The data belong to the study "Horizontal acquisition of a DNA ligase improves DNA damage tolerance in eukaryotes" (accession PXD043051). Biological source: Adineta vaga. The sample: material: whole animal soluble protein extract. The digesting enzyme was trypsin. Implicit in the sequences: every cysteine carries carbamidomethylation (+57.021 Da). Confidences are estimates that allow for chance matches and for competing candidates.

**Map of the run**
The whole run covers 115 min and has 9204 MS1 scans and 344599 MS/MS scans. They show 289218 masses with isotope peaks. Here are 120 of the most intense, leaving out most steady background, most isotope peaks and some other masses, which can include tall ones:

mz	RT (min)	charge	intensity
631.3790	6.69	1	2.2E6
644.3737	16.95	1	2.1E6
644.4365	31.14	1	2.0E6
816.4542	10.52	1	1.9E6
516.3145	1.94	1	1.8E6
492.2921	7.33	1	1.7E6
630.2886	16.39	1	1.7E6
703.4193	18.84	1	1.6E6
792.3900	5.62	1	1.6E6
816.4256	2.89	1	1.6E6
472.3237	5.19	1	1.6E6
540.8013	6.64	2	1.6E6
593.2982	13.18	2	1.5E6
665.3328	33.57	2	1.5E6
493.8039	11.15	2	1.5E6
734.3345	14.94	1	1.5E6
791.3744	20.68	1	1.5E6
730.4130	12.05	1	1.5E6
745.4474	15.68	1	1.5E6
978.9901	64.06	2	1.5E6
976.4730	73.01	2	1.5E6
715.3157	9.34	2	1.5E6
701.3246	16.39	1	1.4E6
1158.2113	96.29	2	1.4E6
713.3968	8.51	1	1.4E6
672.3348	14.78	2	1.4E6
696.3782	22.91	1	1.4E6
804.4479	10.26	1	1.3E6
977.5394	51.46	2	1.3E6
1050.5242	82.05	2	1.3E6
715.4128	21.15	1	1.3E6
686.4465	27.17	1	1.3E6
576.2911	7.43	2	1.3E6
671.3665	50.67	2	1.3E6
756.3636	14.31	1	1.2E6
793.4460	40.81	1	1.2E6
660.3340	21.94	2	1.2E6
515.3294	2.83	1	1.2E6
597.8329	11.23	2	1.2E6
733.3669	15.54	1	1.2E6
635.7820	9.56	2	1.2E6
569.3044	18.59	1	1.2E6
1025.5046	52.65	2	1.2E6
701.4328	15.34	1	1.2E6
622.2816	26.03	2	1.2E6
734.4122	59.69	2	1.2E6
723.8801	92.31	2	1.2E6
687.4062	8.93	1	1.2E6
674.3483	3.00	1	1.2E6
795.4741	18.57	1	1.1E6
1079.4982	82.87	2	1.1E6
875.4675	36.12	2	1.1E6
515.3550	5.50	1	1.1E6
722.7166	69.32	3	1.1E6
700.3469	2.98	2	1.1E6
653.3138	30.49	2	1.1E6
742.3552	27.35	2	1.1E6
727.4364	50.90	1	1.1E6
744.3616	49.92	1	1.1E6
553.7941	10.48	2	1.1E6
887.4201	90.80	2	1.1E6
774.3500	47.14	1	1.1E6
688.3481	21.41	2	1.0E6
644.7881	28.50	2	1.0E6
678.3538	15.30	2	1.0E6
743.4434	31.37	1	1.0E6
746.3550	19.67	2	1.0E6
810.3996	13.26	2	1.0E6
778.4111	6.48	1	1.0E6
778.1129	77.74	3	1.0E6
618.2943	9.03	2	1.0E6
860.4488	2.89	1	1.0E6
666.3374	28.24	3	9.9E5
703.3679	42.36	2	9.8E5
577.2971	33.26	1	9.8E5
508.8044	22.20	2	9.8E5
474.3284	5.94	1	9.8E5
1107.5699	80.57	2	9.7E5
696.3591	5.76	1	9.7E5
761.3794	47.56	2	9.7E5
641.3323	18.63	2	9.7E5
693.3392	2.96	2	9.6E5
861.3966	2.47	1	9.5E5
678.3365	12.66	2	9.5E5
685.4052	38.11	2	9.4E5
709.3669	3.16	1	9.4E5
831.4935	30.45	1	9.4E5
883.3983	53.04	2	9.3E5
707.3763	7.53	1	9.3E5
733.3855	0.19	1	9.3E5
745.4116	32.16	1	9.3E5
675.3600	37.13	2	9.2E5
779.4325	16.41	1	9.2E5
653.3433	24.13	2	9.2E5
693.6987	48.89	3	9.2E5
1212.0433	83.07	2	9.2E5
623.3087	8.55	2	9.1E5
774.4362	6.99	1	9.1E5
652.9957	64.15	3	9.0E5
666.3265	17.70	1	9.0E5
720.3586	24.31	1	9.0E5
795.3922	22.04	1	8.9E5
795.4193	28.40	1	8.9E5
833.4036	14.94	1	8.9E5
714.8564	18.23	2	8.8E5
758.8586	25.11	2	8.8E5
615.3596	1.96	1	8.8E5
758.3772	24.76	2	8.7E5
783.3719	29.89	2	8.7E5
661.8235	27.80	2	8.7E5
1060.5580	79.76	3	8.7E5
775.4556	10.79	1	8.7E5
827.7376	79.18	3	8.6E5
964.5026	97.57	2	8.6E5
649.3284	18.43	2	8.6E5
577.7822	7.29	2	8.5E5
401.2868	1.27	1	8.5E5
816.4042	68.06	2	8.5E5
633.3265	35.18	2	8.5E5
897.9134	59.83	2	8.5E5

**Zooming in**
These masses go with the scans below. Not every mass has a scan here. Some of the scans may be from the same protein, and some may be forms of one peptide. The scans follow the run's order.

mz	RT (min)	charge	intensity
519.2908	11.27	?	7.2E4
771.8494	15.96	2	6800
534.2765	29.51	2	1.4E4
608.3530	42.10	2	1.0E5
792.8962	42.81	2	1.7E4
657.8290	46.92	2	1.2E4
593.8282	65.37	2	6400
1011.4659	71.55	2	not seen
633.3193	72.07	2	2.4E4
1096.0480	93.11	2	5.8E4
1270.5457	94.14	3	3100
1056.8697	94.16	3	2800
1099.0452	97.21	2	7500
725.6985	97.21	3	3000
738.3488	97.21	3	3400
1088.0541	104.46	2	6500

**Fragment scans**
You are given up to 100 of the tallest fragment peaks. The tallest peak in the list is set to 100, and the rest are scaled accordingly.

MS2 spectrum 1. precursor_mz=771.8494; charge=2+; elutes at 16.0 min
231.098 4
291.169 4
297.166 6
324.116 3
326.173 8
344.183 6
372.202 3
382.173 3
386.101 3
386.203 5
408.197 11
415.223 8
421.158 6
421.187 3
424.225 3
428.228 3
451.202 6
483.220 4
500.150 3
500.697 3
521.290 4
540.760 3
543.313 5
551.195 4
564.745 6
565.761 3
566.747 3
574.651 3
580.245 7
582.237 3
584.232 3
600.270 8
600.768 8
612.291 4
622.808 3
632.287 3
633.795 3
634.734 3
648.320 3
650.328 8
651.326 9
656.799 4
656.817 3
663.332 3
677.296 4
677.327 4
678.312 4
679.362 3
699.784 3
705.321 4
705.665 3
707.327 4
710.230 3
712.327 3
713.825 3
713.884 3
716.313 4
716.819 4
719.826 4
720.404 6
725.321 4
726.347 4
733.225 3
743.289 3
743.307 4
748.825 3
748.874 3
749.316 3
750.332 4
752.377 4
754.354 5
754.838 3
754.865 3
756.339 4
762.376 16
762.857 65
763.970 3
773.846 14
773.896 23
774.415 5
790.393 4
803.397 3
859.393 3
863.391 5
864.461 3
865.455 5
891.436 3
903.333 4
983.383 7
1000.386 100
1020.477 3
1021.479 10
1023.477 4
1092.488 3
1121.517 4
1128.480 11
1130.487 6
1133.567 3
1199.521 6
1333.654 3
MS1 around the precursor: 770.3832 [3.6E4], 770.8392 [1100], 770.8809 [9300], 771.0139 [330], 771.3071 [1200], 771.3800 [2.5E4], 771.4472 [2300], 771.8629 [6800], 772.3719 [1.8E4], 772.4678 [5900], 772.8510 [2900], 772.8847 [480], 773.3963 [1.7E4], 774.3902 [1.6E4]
Sequence: ETIAKPCYECSGK
Confidence in the match: 99%
What each peak is: 231.098 -> b2, 291.169 -> y3, 326.173 -> b3-H2O, 344.183 -> b3, 415.223 -> b4, 421.158 -> internal PCY, 451.202 -> y4, 500.697 -> y8++, 543.313 -> b5, 564.745 -> y9++, 580.245 -> y5, 600.270 -> y10++, 600.768 -> y10++ isotope, 656.799 -> y11++, 707.327 -> y12++, 710.230 -> internal PCYEC, 743.307 -> y6, 762.857 -> prec-H2O++, 903.333 -> y7, 1000.386 -> y8, 1092.488 -> b9, 1128.480 -> y9, 1199.521 -> y10

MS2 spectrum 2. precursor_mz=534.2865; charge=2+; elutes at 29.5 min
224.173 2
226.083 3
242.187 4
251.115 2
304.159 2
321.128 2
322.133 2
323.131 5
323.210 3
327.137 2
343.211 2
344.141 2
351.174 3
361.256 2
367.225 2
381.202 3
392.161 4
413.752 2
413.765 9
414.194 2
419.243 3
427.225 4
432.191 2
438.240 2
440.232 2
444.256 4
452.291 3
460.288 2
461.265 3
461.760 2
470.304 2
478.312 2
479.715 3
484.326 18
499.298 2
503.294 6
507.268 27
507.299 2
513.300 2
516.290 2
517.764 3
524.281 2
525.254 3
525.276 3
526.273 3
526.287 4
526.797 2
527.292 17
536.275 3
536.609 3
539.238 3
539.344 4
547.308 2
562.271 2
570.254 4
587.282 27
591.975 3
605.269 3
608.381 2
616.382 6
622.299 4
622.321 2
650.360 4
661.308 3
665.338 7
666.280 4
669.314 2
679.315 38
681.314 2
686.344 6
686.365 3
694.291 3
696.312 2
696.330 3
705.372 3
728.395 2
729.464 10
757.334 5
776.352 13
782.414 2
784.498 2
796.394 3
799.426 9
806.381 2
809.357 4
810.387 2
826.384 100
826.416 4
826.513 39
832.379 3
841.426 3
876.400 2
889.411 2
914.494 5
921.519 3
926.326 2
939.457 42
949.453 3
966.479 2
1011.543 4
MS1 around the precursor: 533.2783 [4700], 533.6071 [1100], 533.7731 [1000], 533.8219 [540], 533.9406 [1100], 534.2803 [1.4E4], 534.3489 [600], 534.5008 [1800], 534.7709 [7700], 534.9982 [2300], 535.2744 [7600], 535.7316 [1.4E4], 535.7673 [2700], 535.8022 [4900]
Sequence: KIFGDAFNR
Confidence in the match: 85%
What each peak is: 224.173 -> b2-H2O, 242.187 -> b2, 361.256 -> a3, 381.202 -> b7-H2O++, 507.268 -> y4, 525.276 -> prec-H2O++, 605.269 -> y5-NH3, 622.299 -> y5, 661.308 -> y6-H2O, 679.315 -> y6, 809.357 -> y7-NH3, 826.384 -> y7, 939.457 -> y8

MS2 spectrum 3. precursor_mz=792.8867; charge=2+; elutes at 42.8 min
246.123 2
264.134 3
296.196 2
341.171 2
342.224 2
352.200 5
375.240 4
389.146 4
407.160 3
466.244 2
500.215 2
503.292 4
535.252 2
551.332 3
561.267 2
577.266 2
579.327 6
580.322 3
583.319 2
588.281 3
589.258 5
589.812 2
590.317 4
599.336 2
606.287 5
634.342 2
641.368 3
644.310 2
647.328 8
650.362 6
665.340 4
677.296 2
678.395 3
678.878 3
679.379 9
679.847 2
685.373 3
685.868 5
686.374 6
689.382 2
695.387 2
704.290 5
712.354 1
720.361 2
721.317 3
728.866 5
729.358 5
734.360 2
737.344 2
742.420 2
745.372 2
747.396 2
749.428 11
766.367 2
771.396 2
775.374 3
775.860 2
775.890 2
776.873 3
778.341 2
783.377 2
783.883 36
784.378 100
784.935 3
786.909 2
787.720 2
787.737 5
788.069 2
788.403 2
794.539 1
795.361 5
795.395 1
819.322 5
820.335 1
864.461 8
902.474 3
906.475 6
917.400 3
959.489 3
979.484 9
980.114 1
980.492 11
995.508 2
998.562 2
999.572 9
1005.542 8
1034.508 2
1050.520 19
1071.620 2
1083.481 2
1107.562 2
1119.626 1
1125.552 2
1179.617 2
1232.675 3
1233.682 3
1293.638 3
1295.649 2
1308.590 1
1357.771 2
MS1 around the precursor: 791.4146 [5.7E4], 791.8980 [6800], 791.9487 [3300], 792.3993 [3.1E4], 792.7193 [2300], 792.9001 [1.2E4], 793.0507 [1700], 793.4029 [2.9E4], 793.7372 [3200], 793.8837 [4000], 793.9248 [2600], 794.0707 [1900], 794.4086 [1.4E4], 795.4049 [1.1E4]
Sequence: QYDKADDVFQLSR
Confidence in the match: 99%
What each peak is: 264.134 -> a2, 375.240 -> y3, 389.146 -> b3-H2O, 407.160 -> b3, 503.292 -> y4, 535.252 -> b4, 588.281 -> b5-H2O, 589.258 -> b5-NH3, 589.812 -> y10++, 606.287 -> b5, 647.328 -> y11++, 650.362 -> y5, 704.290 -> b6-NH3, 721.317 -> b6, 728.866 -> y12++, 749.428 -> y6, 783.883 -> prec-H2O++, 784.378 -> prec-NH3++, 819.322 -> b7-NH3, 864.461 -> y7, 917.400 -> b8-H2O, 979.484 -> y8, 1050.520 -> y9, 1293.638 -> y11

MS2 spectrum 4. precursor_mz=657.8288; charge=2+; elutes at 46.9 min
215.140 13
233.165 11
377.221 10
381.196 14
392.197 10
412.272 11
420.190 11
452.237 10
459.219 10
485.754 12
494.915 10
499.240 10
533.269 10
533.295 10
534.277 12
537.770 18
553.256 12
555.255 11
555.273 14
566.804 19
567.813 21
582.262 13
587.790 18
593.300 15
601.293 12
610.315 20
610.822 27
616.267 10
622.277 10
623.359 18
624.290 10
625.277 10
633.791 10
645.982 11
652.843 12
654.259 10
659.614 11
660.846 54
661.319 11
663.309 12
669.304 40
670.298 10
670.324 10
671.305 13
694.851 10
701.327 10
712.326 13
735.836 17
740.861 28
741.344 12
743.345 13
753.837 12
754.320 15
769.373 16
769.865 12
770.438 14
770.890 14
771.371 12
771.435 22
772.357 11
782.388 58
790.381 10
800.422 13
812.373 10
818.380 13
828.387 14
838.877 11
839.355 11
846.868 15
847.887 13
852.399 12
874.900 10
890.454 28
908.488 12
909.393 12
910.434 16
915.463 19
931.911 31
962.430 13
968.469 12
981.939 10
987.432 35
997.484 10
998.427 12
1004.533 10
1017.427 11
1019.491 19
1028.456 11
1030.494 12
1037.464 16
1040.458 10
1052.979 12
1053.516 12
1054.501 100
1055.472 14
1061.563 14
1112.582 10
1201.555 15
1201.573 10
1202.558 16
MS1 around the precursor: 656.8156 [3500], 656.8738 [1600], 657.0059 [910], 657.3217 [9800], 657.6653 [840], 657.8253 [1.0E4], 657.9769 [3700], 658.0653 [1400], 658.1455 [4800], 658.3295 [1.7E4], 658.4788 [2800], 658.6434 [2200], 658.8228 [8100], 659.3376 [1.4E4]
Sequence: IFGSQLNYNMK
Confidence in the match: 98%
What each peak is: 233.165 -> a2, 392.197 -> y3, 420.190 -> internal FGSQ, 499.240 -> y8++, 533.269 -> b5, 555.255 -> y4, 601.293 -> y10++, 669.304 -> y5, 782.388 -> y6, 910.434 -> y7, 997.484 -> y8, 1019.491 -> b9-H2O, 1037.464 -> y9-NH3, 1054.501 -> y9, 1201.573 -> y10

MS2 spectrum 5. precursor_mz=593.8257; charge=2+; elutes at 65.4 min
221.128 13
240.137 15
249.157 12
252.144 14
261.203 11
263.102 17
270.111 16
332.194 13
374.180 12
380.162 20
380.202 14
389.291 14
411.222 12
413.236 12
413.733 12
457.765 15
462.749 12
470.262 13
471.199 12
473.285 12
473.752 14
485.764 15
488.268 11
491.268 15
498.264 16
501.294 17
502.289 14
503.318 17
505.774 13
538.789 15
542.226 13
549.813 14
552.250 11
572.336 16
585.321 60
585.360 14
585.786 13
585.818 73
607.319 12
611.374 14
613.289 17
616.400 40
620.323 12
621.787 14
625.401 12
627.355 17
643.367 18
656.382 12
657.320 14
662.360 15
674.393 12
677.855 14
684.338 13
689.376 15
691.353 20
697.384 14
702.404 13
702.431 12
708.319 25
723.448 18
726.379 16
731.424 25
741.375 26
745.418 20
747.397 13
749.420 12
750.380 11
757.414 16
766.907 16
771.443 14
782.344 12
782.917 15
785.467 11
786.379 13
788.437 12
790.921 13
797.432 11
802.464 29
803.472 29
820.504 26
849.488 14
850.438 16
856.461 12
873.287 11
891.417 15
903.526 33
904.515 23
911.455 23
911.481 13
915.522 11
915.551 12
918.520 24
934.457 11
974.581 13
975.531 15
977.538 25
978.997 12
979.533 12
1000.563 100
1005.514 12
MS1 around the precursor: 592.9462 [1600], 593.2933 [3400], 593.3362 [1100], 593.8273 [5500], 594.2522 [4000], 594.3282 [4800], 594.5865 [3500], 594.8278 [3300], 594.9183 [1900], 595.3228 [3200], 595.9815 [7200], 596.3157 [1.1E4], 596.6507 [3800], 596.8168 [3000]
Sequence: no confident match

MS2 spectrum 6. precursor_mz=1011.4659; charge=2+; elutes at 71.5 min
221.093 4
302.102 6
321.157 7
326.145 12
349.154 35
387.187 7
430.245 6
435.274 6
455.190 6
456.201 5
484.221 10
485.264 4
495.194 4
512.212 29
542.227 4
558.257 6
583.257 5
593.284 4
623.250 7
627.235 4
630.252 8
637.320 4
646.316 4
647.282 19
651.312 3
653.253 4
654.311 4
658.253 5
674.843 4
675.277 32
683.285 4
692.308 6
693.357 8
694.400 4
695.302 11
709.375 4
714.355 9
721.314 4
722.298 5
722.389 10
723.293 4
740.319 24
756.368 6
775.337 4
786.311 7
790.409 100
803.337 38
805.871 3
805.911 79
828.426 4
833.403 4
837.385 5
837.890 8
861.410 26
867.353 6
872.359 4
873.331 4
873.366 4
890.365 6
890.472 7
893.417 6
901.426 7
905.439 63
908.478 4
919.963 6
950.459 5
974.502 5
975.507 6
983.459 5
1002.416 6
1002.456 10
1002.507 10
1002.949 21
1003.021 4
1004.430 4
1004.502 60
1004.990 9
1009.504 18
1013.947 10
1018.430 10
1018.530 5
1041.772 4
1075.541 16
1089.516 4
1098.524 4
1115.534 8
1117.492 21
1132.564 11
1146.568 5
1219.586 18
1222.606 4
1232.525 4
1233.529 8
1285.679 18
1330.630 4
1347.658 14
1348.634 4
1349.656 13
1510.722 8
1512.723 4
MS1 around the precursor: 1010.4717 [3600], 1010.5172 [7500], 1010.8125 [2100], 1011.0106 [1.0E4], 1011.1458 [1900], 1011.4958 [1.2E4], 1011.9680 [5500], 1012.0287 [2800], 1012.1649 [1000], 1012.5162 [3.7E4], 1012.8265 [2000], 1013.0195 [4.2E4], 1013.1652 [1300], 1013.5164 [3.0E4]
Sequence: GYQYYQSQVDPEELFR
Confidence in the match: 99%
What each peak is: 221.093 -> b2, 321.157 -> a3, 349.154 -> b3, 435.274 -> y3, 455.190 -> internal YQY, 484.221 -> a4, 495.194 -> b4-NH3, 512.212 -> b4, 542.227 -> internal YYQS, 647.282 -> a5, 658.253 -> b5-NH3, 675.277 -> b5, 693.357 -> y5, 775.337 -> a6, 786.311 -> b6-NH3, 790.409 -> y6, 803.337 -> b6, 837.385 -> y13++, 837.890 -> y13++ isotope, 872.359 -> b7-H2O, 873.331 -> b7-NH3, 890.365 -> b7, 901.426 -> y14++, 905.439 -> y7, 1002.456 -> prec-H2O++, 1002.949 -> prec-NH3++, 1004.502 -> y8, 1018.430 -> b8, 1115.534 -> y9-NH3, 1117.492 -> b9, 1132.564 -> y9, 1219.586 -> y10, 1232.525 -> b10, 1330.630 -> y11-NH3, 1347.658 -> y11, 1510.722 -> y12

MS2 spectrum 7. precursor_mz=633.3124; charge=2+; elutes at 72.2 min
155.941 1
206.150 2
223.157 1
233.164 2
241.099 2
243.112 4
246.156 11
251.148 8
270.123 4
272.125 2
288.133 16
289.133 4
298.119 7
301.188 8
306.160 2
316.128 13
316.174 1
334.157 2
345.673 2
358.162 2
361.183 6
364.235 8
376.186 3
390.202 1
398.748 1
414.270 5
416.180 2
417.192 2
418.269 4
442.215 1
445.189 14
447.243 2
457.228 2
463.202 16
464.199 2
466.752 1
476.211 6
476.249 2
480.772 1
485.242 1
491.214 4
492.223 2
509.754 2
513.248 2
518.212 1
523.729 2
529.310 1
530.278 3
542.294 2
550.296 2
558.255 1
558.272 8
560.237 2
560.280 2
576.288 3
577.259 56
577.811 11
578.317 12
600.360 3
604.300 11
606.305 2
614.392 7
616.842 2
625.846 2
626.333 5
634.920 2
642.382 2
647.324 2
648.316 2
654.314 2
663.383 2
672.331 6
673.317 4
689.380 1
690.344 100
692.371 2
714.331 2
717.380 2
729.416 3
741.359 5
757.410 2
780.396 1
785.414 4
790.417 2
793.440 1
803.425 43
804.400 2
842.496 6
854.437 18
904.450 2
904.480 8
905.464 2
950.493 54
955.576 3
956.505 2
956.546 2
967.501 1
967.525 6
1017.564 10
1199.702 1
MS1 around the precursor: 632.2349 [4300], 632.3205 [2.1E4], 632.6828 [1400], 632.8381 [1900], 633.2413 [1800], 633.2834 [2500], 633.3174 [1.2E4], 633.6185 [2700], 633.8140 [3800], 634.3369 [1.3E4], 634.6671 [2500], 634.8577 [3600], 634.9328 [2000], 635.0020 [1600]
Sequence: EWFILTN[Deamidated]DAR
Confidence in the match: 99%
What each peak is: 246.156 -> y2, 288.133 -> a2, 289.133 -> y5++, 298.119 -> b2-H2O, 306.160 -> internal WF-CO, 316.128 -> b2, 334.157 -> internal WF, 345.673 -> y6++, 361.183 -> y3, 445.189 -> b3-H2O, 447.243 -> internal WFI, 463.202 -> b3, 466.752 -> y8-H2O++, 476.211 -> y4, 558.272 -> b4-H2O, 560.237 -> y5-NH3, 560.280 -> y9-NH3++, 576.288 -> b4, 577.259 -> y5, 672.331 -> y6-H2O, 673.317 -> y6-NH3, 690.344 -> y6, 785.414 -> y7-H2O, 790.417 -> b6, 803.425 -> y7, 950.493 -> y8

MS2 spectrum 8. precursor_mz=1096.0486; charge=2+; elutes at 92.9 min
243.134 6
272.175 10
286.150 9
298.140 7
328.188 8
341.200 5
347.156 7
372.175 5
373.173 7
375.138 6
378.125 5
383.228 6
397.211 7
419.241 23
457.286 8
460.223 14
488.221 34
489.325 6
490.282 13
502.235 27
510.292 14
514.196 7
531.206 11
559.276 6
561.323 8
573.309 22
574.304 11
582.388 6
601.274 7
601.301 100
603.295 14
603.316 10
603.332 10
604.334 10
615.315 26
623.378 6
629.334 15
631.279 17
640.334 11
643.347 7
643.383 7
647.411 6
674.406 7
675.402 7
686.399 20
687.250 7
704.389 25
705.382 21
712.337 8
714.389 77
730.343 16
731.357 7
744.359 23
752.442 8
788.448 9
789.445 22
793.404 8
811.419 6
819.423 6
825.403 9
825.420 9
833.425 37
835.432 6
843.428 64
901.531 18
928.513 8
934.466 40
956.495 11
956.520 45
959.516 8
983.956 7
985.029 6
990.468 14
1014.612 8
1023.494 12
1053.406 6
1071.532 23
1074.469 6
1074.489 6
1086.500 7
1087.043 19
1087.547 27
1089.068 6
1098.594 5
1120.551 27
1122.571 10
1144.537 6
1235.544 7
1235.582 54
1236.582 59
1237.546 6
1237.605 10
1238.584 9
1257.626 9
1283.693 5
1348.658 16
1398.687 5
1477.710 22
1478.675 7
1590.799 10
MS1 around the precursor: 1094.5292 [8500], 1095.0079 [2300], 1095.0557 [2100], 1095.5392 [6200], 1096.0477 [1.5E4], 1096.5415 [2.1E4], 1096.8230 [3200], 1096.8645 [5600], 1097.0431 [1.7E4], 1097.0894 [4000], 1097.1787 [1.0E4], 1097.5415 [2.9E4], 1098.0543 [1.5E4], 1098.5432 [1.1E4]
Sequence: unassigned

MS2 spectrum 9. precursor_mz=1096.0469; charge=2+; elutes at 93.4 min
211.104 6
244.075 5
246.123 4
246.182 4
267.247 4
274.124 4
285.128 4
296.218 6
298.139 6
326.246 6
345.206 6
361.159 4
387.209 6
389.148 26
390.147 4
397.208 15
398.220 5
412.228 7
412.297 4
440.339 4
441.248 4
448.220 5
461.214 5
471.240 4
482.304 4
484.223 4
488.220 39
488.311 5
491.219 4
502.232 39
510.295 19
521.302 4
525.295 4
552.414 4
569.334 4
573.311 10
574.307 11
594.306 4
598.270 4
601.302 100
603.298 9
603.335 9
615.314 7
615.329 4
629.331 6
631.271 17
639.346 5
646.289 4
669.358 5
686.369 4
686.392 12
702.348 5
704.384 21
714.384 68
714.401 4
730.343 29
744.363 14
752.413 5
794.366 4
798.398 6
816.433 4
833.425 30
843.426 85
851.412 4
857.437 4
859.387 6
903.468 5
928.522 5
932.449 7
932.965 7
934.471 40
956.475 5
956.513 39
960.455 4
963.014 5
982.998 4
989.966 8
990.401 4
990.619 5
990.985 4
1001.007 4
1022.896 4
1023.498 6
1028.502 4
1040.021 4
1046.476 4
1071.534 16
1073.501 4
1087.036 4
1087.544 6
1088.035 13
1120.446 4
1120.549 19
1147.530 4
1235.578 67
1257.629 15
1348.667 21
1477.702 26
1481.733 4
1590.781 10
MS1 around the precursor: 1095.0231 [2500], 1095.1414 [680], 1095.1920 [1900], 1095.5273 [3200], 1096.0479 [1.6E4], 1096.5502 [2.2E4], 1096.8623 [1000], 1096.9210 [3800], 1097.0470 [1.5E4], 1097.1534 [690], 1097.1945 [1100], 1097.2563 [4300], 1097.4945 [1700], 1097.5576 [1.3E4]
Sequence: not identified

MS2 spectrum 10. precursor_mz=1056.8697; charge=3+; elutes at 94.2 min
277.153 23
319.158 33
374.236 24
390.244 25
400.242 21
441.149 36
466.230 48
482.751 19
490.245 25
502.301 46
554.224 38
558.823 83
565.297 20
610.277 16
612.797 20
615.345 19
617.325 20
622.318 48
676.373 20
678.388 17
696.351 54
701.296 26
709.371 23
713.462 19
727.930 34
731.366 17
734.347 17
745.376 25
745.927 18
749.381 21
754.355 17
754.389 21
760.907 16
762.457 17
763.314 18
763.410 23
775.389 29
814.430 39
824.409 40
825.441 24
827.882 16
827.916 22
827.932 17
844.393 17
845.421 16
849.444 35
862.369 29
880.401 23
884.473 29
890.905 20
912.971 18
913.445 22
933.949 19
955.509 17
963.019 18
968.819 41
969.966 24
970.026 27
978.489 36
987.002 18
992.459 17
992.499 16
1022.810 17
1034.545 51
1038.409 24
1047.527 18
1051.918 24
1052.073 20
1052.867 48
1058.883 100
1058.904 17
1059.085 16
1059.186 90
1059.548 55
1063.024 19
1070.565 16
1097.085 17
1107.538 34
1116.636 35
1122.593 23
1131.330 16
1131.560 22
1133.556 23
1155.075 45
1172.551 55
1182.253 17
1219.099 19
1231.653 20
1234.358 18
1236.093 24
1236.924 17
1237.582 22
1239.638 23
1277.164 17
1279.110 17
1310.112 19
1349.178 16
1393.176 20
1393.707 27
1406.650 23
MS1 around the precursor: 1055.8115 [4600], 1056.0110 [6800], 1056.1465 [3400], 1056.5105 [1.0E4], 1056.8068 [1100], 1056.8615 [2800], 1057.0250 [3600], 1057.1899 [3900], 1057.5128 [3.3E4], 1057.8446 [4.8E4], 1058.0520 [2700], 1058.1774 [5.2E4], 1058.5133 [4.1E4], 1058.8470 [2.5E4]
Sequence: none found

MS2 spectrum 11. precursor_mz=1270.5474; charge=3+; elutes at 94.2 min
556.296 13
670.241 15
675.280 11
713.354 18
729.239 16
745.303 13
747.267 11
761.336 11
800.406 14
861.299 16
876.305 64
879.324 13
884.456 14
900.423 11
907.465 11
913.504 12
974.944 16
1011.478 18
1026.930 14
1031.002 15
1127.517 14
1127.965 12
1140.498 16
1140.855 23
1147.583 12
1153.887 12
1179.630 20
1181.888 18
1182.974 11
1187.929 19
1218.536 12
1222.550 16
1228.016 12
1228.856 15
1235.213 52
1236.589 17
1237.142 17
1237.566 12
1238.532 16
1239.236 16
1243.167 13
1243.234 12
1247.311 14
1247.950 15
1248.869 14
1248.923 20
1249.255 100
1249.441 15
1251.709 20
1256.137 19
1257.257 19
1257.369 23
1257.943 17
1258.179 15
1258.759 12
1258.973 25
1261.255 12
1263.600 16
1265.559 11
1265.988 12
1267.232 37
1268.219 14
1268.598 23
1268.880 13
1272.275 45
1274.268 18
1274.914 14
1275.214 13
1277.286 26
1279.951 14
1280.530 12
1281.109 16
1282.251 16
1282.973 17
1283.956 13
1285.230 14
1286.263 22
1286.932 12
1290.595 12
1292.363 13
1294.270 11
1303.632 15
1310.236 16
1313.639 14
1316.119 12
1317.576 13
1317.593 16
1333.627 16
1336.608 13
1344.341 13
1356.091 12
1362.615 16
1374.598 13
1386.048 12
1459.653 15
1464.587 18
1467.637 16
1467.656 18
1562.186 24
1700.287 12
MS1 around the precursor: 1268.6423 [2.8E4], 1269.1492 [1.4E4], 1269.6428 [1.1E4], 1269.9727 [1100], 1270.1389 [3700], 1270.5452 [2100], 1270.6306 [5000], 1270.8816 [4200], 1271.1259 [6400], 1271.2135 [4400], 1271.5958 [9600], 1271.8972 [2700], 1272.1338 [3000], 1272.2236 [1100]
Sequence: none found

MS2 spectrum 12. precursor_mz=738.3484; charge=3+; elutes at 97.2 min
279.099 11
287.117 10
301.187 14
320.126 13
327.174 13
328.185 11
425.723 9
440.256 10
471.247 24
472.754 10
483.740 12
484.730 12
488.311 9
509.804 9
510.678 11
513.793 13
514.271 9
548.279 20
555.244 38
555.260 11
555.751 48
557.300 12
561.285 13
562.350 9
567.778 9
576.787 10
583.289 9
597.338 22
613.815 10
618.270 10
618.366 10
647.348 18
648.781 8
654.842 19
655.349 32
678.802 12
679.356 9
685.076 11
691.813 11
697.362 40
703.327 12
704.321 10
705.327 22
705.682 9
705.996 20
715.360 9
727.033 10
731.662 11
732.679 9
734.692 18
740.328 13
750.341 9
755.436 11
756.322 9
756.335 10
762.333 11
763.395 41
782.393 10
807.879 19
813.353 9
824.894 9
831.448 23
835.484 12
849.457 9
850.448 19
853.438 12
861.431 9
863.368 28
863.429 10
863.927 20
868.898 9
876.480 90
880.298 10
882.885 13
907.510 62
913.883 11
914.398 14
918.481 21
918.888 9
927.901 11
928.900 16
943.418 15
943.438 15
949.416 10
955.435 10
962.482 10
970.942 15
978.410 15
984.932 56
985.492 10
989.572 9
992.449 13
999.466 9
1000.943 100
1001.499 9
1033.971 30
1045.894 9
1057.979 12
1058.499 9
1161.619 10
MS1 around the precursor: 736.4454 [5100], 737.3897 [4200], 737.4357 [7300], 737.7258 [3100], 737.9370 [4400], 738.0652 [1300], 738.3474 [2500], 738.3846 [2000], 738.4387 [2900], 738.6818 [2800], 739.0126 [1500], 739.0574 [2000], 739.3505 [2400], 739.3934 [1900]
Sequence: VIDCLIEIDWSEVDELVK with a calcium ion in place of two protons (+37.947 Da); the site is not settled
Confidence in the match: 40%
What each peak is: 328.185 -> b3, 488.311 -> y4, 583.289 -> b5-H2O, 705.327 -> y17+++, 732.679 -> prec-NH3+++, 750.341 -> y12++, 831.448 -> y7, 863.368 -> b7-H2O, 863.429 -> y14++, 863.927 -> y14++ isotope, 918.481 -> y8, 943.438 -> y15++, 992.449 -> y16-NH3++, 1000.943 -> y16++

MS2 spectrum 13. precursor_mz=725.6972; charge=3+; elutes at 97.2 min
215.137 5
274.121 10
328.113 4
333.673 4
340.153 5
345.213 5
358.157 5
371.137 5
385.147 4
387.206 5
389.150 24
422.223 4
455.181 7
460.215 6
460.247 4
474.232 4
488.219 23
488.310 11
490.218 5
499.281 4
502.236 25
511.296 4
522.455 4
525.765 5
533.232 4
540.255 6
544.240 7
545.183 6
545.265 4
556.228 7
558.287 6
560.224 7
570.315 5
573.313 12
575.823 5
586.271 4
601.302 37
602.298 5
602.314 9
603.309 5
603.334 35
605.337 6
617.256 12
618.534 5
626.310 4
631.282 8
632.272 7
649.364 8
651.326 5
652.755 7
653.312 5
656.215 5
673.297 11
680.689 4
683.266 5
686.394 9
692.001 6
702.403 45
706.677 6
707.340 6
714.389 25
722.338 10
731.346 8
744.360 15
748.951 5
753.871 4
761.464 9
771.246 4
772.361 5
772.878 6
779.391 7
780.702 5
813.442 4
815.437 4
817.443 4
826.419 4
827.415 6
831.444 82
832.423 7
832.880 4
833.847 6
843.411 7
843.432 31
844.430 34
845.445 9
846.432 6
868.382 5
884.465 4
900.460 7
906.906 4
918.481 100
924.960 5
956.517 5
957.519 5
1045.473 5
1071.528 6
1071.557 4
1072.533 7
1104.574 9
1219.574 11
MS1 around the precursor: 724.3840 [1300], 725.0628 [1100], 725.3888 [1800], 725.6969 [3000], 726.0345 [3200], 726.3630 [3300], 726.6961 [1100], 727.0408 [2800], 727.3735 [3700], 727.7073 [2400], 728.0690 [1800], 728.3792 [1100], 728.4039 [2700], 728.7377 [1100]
Sequence: VIDCLIEIDWSEVDELVK
Confidence in the match: 99%
What each peak is: 274.121 -> internal CL, 387.206 -> internal CLI, 389.150 -> internal IDC, 488.219 -> b4, 488.310 -> y4, 502.236 -> internal IDCL, 544.240 -> internal EIDW, 601.302 -> b5, 603.334 -> y5, 686.394 -> a6, 702.403 -> y6, 714.389 -> b6, 731.346 -> y12++, 779.391 -> y13-NH3++, 813.442 -> y7-H2O, 815.437 -> a7, 831.444 -> y7, 843.432 -> b7, 844.430 -> y14++, 900.460 -> y8-H2O, 918.481 -> y8, 956.517 -> b8, 957.519 -> b8 isotope, 1071.528 -> b9, 1072.533 -> b9 isotope, 1104.574 -> y9, 1219.574 -> y10

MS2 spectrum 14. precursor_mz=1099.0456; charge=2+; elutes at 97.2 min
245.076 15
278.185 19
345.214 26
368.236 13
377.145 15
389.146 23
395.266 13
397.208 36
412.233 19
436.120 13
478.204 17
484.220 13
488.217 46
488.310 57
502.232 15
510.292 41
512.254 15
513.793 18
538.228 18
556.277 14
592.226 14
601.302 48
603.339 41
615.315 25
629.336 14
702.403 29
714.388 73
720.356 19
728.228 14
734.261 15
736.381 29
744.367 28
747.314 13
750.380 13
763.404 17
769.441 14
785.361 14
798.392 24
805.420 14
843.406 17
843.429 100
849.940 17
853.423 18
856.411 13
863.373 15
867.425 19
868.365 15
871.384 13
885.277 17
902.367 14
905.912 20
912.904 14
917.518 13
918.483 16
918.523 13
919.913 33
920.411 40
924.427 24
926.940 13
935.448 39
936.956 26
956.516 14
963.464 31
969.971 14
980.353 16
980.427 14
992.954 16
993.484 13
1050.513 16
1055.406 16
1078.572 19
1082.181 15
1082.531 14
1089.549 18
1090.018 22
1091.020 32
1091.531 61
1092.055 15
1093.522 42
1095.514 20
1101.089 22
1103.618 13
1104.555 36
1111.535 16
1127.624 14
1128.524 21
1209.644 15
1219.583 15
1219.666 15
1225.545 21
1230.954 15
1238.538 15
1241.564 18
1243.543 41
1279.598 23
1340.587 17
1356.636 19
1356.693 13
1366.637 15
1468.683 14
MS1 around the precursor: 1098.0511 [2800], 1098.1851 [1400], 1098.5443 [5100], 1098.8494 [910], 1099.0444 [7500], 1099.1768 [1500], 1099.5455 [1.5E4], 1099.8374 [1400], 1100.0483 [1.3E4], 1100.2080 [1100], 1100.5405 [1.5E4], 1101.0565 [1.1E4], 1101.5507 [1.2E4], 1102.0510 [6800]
Relative to scan 13, this peptide measures about 22.01 Da heavier. The peaks in common include that scan's b6, b7, b8, y4, y5, y6, y8 and y9. Shifted by that mass: that scan's b9 to 1093.522, y10 to 1241.564.
Sequence: VIDCLIEIDWSEVDELVK, carrying a sodium ion in place of a proton (+21.982 Da) at an undetermined site
Confidence in the match: 90%
What each peak is: 488.217 -> b4, 488.310 -> y4, 502.232 -> internal IDCL, 601.302 -> b5, 603.339 -> y5, 702.403 -> y6, 714.388 -> b6, 843.429 -> b7, 918.483 -> y8, 926.940 -> y15-NH3++, 935.448 -> y15++, 956.516 -> b8, 992.954 -> y16++, 1090.018 -> prec-H2O++, 1093.522 -> b9, 1104.555 -> y9, 1241.564 -> y10, 1279.598 -> b10, 1366.637 -> b11

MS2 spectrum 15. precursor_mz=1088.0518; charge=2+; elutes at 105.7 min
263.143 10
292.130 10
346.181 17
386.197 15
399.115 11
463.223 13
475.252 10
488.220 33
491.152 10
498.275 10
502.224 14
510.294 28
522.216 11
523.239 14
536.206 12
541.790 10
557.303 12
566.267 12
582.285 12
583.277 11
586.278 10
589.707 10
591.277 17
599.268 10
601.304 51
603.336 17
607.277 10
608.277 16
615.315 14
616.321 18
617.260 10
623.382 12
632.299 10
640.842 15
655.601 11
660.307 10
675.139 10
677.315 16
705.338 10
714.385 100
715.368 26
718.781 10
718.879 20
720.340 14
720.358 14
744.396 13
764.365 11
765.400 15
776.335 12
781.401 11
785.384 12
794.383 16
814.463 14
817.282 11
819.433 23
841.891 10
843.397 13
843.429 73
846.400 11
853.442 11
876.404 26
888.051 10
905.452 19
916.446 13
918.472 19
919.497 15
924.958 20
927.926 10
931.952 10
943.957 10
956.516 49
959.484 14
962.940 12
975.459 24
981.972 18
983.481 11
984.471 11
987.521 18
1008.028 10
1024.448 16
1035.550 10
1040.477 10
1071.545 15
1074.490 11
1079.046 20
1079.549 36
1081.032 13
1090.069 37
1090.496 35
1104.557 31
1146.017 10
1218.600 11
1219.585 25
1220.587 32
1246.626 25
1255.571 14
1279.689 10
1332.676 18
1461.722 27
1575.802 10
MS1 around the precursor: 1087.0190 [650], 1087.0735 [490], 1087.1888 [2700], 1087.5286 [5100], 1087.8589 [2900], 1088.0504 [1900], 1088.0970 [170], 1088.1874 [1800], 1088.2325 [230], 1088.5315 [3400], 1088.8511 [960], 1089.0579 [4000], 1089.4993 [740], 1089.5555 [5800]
Same neutral mass as scan 13, in a different charge state, but 8 min later. Recurring here: that scan's b6, b7, b8, b9, y5, y8, y9 and y10.
Sequence: VIDCLIEIDWSEVDELVK
Confidence in the match: 99%
What each peak is: 488.220 -> b4, 601.304 -> b5, 603.336 -> y5, 714.385 -> b6, 843.429 -> b7, 918.472 -> y8, 956.516 -> b8, 981.972 -> y16++, 1071.545 -> b9, 1079.046 -> prec-H2O++, 1079.549 -> prec-NH3++, 1104.557 -> y9, 1219.585 -> y10, 1220.587 -> y10 isotope, 1332.676 -> y11, 1461.722 -> y12

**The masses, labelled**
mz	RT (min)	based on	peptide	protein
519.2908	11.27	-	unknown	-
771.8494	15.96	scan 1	ETIAKPCYECSGK	Mitochondrial glycine transporter (A0A819EMA7)
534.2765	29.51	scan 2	KIFGDAFNR	Mitochondrial glycine transporter (A0A819EMA7)
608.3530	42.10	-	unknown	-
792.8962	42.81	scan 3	QYDKADDVFQLSR	PH domain-containing protein (A0A819BCE8)
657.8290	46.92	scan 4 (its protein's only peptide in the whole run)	IFGSQLNYNMK	cholesterol 7-desaturase (A0A818R0V3) (rests on one peptide)
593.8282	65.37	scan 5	unknown	-
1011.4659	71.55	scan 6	GYQYYQSQVDPEELFR	a variant or close relative of Mitochondrial glycine transporter (A0A819EMA7)
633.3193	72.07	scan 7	EWFILTN[Deamidated]DAR	PH domain-containing protein (A0A819BCE8)
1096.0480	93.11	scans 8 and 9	unknown	-
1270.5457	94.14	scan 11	unknown	-
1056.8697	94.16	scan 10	unknown	-
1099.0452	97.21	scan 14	VIDCLIEIDWSEVDELVK plus a sodium ion in place of a proton (+21.982 Da), site not determined	Uncharacterized protein (A0A814UGN4)
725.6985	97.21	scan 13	VIDCLIEIDWSEVDELVK	Uncharacterized protein (A0A814UGN4)
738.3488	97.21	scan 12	VIDCLIEIDWSEVDELVK + a calcium ion in place of two protons (+37.947 Da) (site open) (only a guess)	Uncharacterized protein (A0A814UGN4), if the peptide is right
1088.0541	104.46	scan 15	VIDCLIEIDWSEVDELVK	Uncharacterized protein (A0A814UGN4)

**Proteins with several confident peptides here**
- Scans 1, 2 and 6: 3 peptides of Mitochondrial glycine transporter (KXQ929_LOCUS20129, A0A819EMA7, Adineta steineri) or of its close relatives.
- Scans 3 and 7: 2 peptides of PH domain-containing protein (OKA104_LOCUS18410, A0A819BCE8, Adineta steineri). These scans cover residues 23-32 and 42-54 of its 204 residues.